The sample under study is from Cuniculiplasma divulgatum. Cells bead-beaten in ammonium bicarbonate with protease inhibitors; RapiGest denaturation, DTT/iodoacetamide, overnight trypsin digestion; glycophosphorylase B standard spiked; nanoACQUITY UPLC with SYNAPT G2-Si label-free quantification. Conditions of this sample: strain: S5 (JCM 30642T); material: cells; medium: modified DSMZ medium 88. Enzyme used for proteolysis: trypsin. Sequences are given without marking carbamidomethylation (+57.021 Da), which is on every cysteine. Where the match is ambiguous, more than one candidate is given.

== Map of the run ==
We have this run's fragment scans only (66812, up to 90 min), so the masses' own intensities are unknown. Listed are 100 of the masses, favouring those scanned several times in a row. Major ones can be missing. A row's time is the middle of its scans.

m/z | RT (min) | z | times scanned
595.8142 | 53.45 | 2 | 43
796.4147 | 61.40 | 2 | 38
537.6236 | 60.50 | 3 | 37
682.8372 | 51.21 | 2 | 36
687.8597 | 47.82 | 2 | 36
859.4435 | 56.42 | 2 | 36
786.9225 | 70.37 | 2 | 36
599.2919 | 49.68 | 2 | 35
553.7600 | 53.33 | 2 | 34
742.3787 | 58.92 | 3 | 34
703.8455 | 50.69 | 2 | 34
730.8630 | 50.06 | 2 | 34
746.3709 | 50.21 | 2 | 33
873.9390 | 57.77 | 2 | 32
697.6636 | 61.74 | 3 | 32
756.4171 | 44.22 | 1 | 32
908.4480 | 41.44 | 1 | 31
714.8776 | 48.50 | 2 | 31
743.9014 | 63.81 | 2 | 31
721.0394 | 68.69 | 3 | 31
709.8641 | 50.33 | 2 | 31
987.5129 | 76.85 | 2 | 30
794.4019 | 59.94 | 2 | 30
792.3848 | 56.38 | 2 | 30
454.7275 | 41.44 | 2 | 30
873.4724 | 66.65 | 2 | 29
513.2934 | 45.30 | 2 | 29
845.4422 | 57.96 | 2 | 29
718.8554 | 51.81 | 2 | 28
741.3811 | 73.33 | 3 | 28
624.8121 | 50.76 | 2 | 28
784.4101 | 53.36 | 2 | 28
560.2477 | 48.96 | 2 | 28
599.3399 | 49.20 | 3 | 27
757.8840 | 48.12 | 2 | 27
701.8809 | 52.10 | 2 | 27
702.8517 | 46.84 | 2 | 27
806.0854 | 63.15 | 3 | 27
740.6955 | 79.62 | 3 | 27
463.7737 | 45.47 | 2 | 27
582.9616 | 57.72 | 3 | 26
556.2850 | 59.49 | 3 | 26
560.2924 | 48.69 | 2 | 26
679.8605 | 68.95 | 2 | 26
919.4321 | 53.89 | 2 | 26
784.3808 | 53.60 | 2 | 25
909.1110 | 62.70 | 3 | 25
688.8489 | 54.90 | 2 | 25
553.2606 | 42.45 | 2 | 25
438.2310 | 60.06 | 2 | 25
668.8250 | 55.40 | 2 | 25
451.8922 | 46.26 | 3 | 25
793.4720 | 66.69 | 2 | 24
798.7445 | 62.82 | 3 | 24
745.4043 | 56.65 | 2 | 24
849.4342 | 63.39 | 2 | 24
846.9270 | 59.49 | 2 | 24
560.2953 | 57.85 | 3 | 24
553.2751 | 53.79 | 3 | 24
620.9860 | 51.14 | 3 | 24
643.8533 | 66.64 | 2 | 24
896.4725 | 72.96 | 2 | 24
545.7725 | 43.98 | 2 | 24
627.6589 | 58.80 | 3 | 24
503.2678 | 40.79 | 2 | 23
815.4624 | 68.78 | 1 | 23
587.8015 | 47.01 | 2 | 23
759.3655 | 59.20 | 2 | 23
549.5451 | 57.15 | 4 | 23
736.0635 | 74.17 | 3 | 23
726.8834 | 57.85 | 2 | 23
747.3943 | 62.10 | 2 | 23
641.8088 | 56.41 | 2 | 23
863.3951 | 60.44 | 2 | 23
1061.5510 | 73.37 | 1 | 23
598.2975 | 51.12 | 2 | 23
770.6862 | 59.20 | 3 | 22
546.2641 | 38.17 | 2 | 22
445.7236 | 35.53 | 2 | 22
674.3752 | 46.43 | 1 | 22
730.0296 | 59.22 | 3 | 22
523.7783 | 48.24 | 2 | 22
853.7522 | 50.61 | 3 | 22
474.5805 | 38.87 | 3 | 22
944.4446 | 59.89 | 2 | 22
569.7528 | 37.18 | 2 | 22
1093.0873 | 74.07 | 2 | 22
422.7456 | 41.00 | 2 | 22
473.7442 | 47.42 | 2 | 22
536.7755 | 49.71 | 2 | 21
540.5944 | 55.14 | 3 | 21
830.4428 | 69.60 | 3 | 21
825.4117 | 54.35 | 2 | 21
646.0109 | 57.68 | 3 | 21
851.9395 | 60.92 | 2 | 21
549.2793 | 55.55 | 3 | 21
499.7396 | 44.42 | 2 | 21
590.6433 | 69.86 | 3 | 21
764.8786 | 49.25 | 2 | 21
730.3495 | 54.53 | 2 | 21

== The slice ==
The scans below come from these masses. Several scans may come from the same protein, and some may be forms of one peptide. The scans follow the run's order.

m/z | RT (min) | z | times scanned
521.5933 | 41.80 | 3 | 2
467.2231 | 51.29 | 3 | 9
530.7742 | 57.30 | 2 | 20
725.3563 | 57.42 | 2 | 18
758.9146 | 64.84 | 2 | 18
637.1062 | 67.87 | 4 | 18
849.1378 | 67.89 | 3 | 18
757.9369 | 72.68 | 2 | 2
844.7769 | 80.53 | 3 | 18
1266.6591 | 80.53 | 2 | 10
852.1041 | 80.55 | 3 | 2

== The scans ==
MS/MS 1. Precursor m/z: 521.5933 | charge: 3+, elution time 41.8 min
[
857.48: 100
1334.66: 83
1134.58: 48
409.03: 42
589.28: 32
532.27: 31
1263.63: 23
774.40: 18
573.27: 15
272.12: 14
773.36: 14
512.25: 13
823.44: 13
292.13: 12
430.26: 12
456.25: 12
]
Peak labels: 589.28 = y5, 774.40 = y7 +GK, 532.27 = y10 2+ +AAF, 1134.58 = y11 +A, 1263.63 = y12 +E, 1334.66 = y13 +A, 272.12 = int. AEA
Top candidate: EVAEAAAFGKPDETK (probable, 90%)
Protein: Acetate--CoA ligase (CSP5_1989, A0A1N5WVT5)

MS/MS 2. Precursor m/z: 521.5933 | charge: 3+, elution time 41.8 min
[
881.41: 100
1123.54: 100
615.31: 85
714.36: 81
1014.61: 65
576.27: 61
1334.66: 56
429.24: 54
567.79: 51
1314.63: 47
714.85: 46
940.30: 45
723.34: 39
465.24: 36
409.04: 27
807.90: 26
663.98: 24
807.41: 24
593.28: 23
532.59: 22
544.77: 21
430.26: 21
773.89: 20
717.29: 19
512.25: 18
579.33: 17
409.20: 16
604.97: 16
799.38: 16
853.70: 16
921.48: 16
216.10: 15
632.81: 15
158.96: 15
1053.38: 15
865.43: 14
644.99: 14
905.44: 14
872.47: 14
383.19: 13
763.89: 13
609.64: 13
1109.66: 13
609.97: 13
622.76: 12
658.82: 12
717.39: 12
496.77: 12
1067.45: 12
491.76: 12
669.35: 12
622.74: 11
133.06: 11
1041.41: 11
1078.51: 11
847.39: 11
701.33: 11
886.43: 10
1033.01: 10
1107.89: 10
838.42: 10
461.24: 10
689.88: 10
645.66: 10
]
Peak labels: 717.39 = y6, 921.48 = y8 +FG, 461.24 = y8 2+, 496.77 = y9 2+ +A, 567.79 = y11 2+ +AA, 1334.66 = y13 +AE
Top candidate: EVAEAAAFGKPDETK (probable, 90%)
Protein: Acetate--CoA ligase (CSP5_1989, A0A1N5WVT5)

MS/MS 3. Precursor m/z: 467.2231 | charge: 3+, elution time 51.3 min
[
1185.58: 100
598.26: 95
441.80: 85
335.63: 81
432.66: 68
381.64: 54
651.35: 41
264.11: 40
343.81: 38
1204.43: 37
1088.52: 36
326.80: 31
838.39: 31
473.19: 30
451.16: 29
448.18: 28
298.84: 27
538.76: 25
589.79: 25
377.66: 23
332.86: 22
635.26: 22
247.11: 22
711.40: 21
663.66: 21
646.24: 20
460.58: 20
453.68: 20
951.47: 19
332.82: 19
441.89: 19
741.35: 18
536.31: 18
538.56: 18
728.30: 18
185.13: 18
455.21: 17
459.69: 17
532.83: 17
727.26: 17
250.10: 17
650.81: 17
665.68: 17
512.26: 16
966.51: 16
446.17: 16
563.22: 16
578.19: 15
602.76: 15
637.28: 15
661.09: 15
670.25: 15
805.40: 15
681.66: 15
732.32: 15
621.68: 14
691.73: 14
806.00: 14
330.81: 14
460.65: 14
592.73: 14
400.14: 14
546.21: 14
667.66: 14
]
Peak labels: none
Top candidate: unassigned

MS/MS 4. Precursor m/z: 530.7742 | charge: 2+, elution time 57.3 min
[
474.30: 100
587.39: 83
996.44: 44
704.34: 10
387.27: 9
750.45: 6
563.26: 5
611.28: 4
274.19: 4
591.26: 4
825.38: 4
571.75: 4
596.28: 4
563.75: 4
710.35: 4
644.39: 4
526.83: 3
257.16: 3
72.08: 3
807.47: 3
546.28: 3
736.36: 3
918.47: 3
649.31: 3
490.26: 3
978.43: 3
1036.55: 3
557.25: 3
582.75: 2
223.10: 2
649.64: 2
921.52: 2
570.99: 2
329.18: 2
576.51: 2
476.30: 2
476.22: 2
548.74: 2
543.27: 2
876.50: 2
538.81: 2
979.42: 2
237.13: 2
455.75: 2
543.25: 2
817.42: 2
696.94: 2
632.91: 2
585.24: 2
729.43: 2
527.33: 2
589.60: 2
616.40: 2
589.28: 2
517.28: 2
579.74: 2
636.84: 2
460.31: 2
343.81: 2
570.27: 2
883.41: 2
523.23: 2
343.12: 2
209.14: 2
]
Peak labels: 476.22 = y3 +WDR, 591.26 = y4 +D, 704.34 = y5 +L, 817.42 = y6 +I, 918.47 = y7 +T
Top candidate: AATILDWDR (probable, 90%)
Protein: Acetate--CoA ligase (CSP5_1989, A0A1N5WVT5)

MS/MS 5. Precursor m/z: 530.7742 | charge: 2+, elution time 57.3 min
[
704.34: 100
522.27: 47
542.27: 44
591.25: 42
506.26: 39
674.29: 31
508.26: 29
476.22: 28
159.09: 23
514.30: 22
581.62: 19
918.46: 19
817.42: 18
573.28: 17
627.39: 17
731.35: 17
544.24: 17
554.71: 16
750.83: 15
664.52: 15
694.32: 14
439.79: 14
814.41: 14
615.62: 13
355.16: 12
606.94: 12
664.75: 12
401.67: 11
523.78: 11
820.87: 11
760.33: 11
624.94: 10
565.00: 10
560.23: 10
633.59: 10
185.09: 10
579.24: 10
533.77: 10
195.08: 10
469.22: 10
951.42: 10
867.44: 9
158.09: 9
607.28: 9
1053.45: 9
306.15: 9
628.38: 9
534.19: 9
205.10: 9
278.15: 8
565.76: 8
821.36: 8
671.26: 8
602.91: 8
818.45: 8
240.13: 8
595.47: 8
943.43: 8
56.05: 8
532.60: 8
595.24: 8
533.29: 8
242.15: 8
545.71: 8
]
The same precursor as scan 4 and at about the same time. Shared peaks include scan 4's y3, y4, y5, y6 and y7.
Peak labels: 476.22 = y3 +WDR, 591.25 = y4 +D, 704.34 = y5 +L, 817.42 = y6 +I, 918.46 = y7 +T
Top candidate: AATILDWDR (secure, 99%)
Protein: Acetate--CoA ligase (CSP5_1989, A0A1N5WVT5)

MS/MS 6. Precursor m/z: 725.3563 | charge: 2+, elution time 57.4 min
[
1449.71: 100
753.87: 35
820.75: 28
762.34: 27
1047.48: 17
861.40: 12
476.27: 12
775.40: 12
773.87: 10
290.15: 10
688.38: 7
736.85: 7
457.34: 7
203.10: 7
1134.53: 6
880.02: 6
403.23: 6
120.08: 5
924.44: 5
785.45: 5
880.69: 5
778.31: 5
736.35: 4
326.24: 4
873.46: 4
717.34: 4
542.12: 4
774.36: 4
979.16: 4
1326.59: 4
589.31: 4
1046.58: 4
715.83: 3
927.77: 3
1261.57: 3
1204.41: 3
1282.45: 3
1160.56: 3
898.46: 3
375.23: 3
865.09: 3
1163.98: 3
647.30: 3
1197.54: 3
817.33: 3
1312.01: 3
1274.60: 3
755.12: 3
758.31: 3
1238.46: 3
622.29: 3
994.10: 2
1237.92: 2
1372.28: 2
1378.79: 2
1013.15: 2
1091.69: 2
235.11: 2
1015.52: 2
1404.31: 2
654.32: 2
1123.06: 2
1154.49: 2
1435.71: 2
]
Peak labels: 861.40 = y8, 1047.48 = y9 +W, 1160.56 = y10 +I, 654.32 = y11 2+ +F, 290.15 = b3 +AAF, 403.23 = b4 +I, 589.31 = b5 +W, 688.38 = b6 +V, 1449.71 = p
Top candidate: AAFIWVGENGEEK (probable, 90%)
Protein: Acetate--CoA ligase (CSP5_1989, A0A1N5WVT5)

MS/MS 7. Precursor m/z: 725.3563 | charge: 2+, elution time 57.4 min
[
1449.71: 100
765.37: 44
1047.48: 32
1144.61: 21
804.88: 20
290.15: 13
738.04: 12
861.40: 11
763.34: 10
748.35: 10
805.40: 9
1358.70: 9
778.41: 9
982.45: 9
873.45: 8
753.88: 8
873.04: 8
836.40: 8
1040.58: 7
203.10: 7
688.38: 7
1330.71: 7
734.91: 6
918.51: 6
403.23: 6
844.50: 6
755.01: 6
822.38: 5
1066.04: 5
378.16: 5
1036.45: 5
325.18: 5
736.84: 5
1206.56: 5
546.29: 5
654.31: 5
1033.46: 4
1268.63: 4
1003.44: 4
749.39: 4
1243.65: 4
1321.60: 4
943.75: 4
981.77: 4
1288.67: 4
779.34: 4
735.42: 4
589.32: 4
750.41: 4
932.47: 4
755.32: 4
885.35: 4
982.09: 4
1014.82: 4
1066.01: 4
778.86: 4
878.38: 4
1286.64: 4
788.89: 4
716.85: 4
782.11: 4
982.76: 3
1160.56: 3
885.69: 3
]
The same precursor as scan 6 and at about the same time. Shared peaks include that scan's b3, b4, b5, b6, y8, y9, y10 and y11 2+.
Peak labels: 861.40 = y8, 1047.48 = y9 +W, 1160.56 = y10 +I, 654.31 = y11 2+ +F, 290.15 = b3 +AAF, 403.23 = b4 +I, 589.32 = b5 +W, 688.38 = b6 +V, 716.85 = p-NH3 2+, 1449.71 = p
Top candidate: AAFIWVGENGEEK (probable, 90%)
Protein: Acetate--CoA ligase (CSP5_1989, A0A1N5WVT5)

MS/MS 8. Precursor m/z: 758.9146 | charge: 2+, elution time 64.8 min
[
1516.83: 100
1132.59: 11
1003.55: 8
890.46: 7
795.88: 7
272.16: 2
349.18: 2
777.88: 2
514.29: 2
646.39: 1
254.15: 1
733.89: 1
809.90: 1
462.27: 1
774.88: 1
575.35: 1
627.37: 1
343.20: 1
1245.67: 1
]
Peak labels: 349.18 = y3 +SSR, 462.27 = y4 +I, 575.35 = y5 +L, 646.39 = y6 +A, 890.46 = y8 +ED, 1003.55 = y9 +I, 1132.59 = y10 +E, 1245.67 = y11 +I, 272.16 = b3 +LGT, 514.29 = b5 +IE, 627.37 = b6 +I, 254.15 = b3-H2O, 1516.83 = p
Top candidate: LGTIEIEDALISSR (secure, 99%)
Protein: Acetate--CoA ligase (CSP5_1989, A0A1N5WVT5)

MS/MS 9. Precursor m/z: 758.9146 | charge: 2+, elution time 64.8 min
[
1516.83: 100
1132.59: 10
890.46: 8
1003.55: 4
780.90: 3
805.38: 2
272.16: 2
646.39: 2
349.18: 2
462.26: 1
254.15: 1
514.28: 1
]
Same precursor as scan 8 and at about the same time. The peaks in common include that scan's b3, b5, y3, y4, y6, y8, y9 and y10.
Peak labels: 349.18 = y3 +SSR, 462.26 = y4 +I, 646.39 = y6 +AL, 890.46 = y8 +ED, 1003.55 = y9 +I, 1132.59 = y10 +E, 272.16 = b3 +LGT, 514.28 = b5 +IE, 254.15 = b3-H2O, 1516.83 = p
Top candidate: LGTIEIEDALISSR (secure, 99%)
Protein: Acetate--CoA ligase (CSP5_1989, A0A1N5WVT5)

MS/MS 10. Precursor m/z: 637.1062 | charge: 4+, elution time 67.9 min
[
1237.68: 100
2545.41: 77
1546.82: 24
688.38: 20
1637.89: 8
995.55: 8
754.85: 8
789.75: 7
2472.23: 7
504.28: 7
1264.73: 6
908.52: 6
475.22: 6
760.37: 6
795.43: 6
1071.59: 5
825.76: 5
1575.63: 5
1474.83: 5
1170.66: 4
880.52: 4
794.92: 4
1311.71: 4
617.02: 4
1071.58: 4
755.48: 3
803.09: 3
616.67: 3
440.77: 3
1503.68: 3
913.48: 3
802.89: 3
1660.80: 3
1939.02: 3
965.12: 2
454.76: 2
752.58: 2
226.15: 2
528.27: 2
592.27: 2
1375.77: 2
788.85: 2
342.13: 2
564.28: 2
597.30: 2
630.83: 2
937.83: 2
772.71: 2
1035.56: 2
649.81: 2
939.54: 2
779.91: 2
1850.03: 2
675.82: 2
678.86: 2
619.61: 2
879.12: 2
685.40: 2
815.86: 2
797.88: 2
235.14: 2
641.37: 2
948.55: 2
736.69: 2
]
Peak labels: 1375.77 = y12, 688.38 = y12 2+, 1474.83 = y13 +V, 1637.89 = y14 +Y, 616.67 = y16 3+ +PI, 528.27 = b4, 641.37 = b5 +L, 795.43 = b7 +GP, 908.52 = b8 +I, 454.76 = b8 2+, 1071.58 = b9 +Y, 1170.66 = b10 +V, 1035.56 = b18-H2O 2+, 880.52 = a8, 2545.41 = p
Top candidate: IREELGPIYVPDEIHIVNTLPK (probable, 90%)
Protein: Acetate--CoA ligase (CSP5_1989, A0A1N5WVT5)

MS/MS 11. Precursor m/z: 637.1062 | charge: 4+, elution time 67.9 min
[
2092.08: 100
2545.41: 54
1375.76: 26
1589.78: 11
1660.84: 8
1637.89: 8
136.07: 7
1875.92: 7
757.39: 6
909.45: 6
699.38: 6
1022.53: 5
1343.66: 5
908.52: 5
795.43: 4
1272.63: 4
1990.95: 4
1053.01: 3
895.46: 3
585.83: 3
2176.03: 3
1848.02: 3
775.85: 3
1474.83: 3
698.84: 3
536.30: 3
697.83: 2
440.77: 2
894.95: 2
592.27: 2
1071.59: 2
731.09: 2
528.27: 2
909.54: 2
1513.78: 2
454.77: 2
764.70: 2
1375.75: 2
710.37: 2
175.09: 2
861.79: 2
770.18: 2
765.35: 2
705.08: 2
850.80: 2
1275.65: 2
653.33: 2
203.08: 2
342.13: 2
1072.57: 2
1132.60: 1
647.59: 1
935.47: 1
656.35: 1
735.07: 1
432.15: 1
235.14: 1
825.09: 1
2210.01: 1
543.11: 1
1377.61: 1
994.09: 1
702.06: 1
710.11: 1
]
The same precursor as scan 10 and at about the same time. The peaks in common include scan 10's b4, b7, b8, b8 2+, b9, y12, y13 and y14.
Peak labels: 1375.75 = y12, 1474.83 = y13 +V, 1637.89 = y14 +Y, 1848.02 = y16 +PI, 528.27 = b4, 795.43 = b7 +LGP, 908.52 = b8 +I, 454.77 = b8 2+, 1071.59 = b9 +Y, 536.30 = b9 2+, 585.83 = b10 2+ +V, 2545.41 = p, 136.07 = imm. Y
Top candidate: IREELGPIYVPDEIHIVNTLPK (probable, 90%)
Protein: Acetate--CoA ligase (CSP5_1989, A0A1N5WVT5)

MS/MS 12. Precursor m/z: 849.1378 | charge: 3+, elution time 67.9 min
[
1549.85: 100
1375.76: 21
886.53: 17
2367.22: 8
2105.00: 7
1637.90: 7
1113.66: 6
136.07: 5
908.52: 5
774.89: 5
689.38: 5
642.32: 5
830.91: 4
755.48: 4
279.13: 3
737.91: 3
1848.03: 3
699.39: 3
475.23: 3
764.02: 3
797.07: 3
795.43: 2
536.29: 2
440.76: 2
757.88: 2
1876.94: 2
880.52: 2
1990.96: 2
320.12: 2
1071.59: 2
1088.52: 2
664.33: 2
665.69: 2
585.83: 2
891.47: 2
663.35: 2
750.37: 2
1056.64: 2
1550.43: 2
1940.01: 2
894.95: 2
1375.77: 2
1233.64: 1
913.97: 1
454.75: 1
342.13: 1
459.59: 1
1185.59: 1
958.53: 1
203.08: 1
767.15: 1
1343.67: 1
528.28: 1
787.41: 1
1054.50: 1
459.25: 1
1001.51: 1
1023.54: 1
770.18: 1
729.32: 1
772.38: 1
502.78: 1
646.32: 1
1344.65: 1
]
Same neutral mass as scan 10, at another charge and at about the same time. Recurring here: scan 10's b4, b7, b8, b9, y12 and y14.
Peak labels: 1375.76 = y12, 737.91 = y13 2+ +V, 1637.90 = y14 +Y, 1848.03 = y16 +PI, 528.28 = b4, 795.43 = b7 +LGP, 908.52 = b8 +I, 1071.59 = b9 +Y, 536.29 = b9 2+, 585.83 = b10 2+ +V, 880.52 = a8
Top candidate: IREELGPIYVPDEIHIVNTLPK (probable, 90%)
Protein: Acetate--CoA ligase (CSP5_1989, A0A1N5WVT5)

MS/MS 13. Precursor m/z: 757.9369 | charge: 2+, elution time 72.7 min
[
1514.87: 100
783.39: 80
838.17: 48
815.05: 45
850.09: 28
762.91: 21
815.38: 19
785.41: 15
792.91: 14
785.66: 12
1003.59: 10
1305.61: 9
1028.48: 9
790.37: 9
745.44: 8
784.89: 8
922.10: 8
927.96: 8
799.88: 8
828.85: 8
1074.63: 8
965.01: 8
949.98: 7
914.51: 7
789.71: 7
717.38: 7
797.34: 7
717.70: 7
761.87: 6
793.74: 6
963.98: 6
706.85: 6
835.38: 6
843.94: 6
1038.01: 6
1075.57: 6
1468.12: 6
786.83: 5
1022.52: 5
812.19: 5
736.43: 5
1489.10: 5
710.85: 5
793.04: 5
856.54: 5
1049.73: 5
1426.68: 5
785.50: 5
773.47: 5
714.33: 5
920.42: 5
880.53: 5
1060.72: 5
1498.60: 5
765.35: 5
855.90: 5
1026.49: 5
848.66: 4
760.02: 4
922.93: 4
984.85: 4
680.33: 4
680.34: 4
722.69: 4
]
Peak labels: 785.50 = y7, 856.54 = y8 +A, 1003.59 = y9 +F, 1074.63 = y10 +A, 1514.87 = p
Top candidate: VNNLAFALQNLGIK (probable, 90%)
Protein: Acetate--CoA ligase (CSP5_1989, A0A1N5WVT5)

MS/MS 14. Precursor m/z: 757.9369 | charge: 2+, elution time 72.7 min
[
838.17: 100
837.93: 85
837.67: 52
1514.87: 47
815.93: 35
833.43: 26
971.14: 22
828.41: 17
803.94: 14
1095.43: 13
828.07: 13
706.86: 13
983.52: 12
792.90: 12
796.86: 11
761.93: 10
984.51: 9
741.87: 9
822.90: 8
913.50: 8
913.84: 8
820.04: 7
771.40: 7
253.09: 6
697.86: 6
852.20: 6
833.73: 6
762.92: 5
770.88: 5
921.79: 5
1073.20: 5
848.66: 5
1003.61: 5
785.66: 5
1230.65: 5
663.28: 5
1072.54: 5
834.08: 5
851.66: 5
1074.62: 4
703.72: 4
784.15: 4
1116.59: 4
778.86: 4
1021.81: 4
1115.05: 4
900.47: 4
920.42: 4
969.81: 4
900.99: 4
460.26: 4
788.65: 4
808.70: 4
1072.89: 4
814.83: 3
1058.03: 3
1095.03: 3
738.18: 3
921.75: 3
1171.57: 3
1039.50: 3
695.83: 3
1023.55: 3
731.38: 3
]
Peak labels: 1003.61 = y9, 1074.62 = y10 +A, 1514.87 = p
Top candidate: VNNLAFALQNLGIK (uncertain, 60%)
Protein: Acetate--CoA ligase (CSP5_1989, A0A1N5WVT5), if the peptide is right

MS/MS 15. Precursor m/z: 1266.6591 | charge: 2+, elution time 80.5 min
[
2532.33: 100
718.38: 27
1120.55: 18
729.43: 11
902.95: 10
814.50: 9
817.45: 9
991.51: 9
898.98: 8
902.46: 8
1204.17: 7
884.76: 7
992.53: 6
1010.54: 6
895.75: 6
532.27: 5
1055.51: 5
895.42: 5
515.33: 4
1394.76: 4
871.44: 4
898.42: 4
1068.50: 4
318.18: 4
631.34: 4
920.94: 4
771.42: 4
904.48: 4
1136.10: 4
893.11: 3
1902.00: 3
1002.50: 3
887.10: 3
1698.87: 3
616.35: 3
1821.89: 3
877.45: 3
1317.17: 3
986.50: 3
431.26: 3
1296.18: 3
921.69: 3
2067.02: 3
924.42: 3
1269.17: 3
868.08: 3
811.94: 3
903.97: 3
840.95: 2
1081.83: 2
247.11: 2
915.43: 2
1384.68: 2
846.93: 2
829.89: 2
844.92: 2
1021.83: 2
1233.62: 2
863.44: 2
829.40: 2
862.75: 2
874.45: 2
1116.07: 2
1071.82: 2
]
Peak labels: 532.27 = y4, 631.34 = y5 +V, 718.38 = y6 +S, 817.45 = y7 +V, 904.48 = y8 +S, 991.51 = y9 +S, 1120.55 = y10 +E, 1233.62 = y11 +L, 902.46 = y17 2+, 318.18 = b3 +AVF, 431.26 = b4 +L, 616.35 = b6 +GQ, 729.43 = b7 +L, 1902.00 = b19, 844.92 = y16-H2O 2+, 1394.76 = b14-H2O, 1698.87 = b17-NH3, 2532.33 = p, 902.95 = y17 2+ M+1
Top candidate: AVFLGQLPGDISTLESSVSVDEIR (secure, 99%)
Protein: Acetate--CoA ligase (CSP5_1989, A0A1N5WVT5)

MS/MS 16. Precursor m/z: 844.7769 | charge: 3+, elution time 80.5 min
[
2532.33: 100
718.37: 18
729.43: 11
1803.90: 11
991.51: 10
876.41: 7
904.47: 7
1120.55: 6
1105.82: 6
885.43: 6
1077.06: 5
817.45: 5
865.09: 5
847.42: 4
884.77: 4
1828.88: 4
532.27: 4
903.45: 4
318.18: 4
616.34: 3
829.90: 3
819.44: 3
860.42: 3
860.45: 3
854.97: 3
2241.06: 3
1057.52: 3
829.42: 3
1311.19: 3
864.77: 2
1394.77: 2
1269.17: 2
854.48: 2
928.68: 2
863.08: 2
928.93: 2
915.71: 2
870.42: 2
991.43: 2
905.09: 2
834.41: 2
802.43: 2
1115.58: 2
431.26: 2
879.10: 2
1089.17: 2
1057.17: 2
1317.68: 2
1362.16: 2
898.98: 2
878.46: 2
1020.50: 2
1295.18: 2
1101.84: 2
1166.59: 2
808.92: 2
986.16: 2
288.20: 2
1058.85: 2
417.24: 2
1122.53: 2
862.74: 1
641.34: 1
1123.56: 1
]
The same neutral mass as scan 15, in a different charge state and at about the same time. Shared peaks include that scan's b6, b7, y4, y6, y7, y8, y9 and y10.
Peak labels: 288.20 = y2 +IR, 417.24 = y3 +E, 532.27 = y4 +D, 718.37 = y6 +SV, 817.45 = y7 +V, 904.47 = y8 +S, 991.51 = y9 +S, 1120.55 = y10 +E, 1803.90 = y17, 318.18 = b3 +AVF, 431.26 = b4 +L, 616.34 = b6 +GQ, 729.43 = b7 +L, 1394.77 = b14-H2O, 2532.33 = p
Top candidate: AVFLGQLPGDISTLESSVSVDEIR (secure, 99%)
Protein: Acetate--CoA ligase (CSP5_1989, A0A1N5WVT5)

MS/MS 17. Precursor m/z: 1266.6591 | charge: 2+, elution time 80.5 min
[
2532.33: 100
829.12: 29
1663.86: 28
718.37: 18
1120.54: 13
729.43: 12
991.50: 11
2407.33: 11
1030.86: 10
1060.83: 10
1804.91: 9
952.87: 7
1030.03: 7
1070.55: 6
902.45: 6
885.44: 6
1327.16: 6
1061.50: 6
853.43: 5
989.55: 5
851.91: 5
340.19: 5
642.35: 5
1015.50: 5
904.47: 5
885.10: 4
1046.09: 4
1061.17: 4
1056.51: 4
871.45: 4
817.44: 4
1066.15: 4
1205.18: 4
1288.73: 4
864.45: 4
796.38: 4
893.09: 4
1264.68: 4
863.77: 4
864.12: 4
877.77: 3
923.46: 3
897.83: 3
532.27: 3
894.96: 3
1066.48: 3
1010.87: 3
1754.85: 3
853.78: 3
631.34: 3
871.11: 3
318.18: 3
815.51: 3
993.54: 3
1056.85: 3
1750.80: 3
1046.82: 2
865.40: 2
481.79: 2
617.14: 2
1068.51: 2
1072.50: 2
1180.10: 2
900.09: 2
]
Same precursor as scan 15 and at about the same time. The peaks in common include scan 15's y4, y5, y6, y7, y8, y9, y10 and y17 2+.
Peak labels: 532.27 = y4, 631.34 = y5 +V, 718.37 = y6 +S, 817.44 = y7 +V, 904.47 = y8 +S, 991.50 = y9 +S, 1120.54 = y10 +E, 902.45 = y17 2+, 318.18 = b3 +AVF, 729.43 = b7, 2532.33 = p
Top candidate: AVFLGQLPGDISTLESSVSVDEIR (probable, 90%)
Protein: Acetate--CoA ligase (CSP5_1989, A0A1N5WVT5)

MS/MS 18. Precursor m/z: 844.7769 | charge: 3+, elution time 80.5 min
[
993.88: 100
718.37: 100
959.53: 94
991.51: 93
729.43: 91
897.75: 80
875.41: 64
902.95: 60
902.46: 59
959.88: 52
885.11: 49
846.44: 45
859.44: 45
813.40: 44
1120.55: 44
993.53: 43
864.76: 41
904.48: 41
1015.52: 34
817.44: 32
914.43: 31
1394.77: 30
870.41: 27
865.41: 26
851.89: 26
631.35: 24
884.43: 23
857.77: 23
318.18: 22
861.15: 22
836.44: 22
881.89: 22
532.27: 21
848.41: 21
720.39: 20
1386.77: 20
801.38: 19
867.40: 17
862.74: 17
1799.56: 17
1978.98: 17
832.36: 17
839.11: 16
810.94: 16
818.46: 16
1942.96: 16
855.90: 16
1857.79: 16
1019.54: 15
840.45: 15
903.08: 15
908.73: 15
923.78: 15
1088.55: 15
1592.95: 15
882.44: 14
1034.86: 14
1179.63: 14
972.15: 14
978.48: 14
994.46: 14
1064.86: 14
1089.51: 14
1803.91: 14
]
Same precursor as scan 16 and at about the same time. Shared peaks include that scan's b7, y4, y6, y7, y8, y9, y10 and y17.
Peak labels: 532.27 = y4, 631.35 = y5 +V, 718.37 = y6 +S, 817.44 = y7 +V, 904.48 = y8 +S, 991.51 = y9 +S, 1120.55 = y10 +E, 1803.91 = y17, 902.46 = y17 2+, 318.18 = b3 +AVF, 729.43 = b7, 1394.77 = b14-H2O, 839.11 = p-NH3 3+
Top candidate: AVFLGQLPGDISTLESSVSVDEIR (probable, 90%)
Protein: Acetate--CoA ligase (CSP5_1989, A0A1N5WVT5)

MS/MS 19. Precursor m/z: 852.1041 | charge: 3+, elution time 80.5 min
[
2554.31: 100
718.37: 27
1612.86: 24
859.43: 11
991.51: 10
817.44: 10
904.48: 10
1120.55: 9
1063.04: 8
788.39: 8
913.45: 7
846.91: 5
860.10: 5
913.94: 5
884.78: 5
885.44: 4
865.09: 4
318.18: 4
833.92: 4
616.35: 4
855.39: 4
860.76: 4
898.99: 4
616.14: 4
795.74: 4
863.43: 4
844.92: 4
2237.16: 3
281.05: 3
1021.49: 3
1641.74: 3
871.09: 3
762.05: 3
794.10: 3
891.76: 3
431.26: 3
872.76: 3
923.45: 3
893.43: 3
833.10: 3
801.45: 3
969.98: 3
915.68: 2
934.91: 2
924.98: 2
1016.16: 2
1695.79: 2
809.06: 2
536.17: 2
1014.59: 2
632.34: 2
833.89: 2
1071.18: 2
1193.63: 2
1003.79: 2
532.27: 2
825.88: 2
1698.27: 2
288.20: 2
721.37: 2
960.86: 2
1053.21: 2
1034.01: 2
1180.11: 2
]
Against scan 16, this peptide measures about 21.98 Da heavier. Shared peaks include scan 16's b6, y2, y4, y6, y7, y8, y9 and y10.
Peak labels: 288.20 = y2 +IR, 532.27 = y4 +DE, 718.37 = y6 +SV, 817.44 = y7 +V, 904.48 = y8 +S, 991.51 = y9 +S, 1120.55 = y10 +E, 913.45 = y17 2+, 969.98 = y18 2+ +L, 1034.01 = y19 2+ +Q, 2237.16 = y21 +LG, 318.18 = b3 +AVF, 431.26 = b4 +L, 616.35 = b6 +GQ, 2554.31 = p
Top candidate: AVFLGQLPGDISTLESSVSVDEIR + a sodium ion in place of a proton (+21.982 Da) (site open) (probable, 90%)
Protein: Acetate--CoA ligase (CSP5_1989, A0A1N5WVT5)

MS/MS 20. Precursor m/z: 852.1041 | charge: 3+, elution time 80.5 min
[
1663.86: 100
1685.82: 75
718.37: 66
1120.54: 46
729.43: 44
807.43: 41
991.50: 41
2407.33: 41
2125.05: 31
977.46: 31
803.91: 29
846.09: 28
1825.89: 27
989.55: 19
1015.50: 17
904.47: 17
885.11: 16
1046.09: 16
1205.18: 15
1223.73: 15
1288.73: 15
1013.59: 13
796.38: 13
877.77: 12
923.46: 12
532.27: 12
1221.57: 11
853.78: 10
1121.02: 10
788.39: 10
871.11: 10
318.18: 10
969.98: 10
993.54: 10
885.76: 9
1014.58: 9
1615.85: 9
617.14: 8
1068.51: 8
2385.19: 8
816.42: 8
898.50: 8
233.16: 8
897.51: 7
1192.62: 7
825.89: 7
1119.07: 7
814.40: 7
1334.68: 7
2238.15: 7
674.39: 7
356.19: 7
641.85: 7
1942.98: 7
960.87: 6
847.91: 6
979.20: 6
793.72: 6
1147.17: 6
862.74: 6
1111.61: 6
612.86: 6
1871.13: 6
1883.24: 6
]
Peak labels: 532.27 = y4, 718.37 = y6 +SV, 904.47 = y8 +SV, 991.50 = y9 +S, 1120.54 = y10 +E, 1334.68 = y12 +TL, 1825.89 = y17, 969.98 = y18 2+ +L, 1119.07 = y21 2+ +LGQ, 1192.62 = y22 2+ +F, 318.18 = b3 +AVF, 729.43 = b7, 846.09 = p-H2O 3+
Top candidate: AVFLGQLPGDISTLESSVSVDEIR + a sodium ion in place of a proton (+21.982 Da) (site open) (uncertain, 40%)
Protein: Acetate--CoA ligase (CSP5_1989, A0A1N5WVT5), if the peptide is right

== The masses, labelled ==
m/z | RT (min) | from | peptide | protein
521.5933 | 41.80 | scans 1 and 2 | EVAEAAAFGKPDETK | Acetate--CoA ligase (A0A1N5WVT5)
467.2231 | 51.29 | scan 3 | unlabelled | -
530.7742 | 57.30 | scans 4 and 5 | AATILDWDR | Acetate--CoA ligase (A0A1N5WVT5)
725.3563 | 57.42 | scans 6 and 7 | AAFIWVGENGEEK | Acetate--CoA ligase (A0A1N5WVT5)
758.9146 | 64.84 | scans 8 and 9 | LGTIEIEDALISSR | Acetate--CoA ligase (A0A1N5WVT5)
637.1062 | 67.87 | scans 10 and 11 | IREELGPIYVPDEIHIVNTLPK | Acetate--CoA ligase (A0A1N5WVT5)
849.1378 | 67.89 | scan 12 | IREELGPIYVPDEIHIVNTLPK | Acetate--CoA ligase (A0A1N5WVT5)
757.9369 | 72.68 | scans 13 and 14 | VNNLAFALQNLGIK | Acetate--CoA ligase (A0A1N5WVT5)
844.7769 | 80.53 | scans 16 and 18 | AVFLGQLPGDISTLESSVSVDEIR | Acetate--CoA ligase (A0A1N5WVT5)
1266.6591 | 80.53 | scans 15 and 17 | AVFLGQLPGDISTLESSVSVDEIR | Acetate--CoA ligase (A0A1N5WVT5)
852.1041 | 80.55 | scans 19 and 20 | AVFLGQLPGDISTLESSVSVDEIR with a sodium ion in place of a proton (+21.982 Da); the site is not settled | Acetate--CoA ligase (A0A1N5WVT5)

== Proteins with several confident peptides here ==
- Scans 1, 2, 4, 5, 6, 7, 8, 9, 10, 11, 12, 13, 15, 16, 17, 18 and 19: 7 peptides of Acetate--CoA ligase (CSP5_1989, A0A1N5WVT5). These scans cover residues 42-50, 91-103, 114-127, 524-552, 580-601 and 614-637 of its 649 residues. Scans 14 and 20 may belong here too.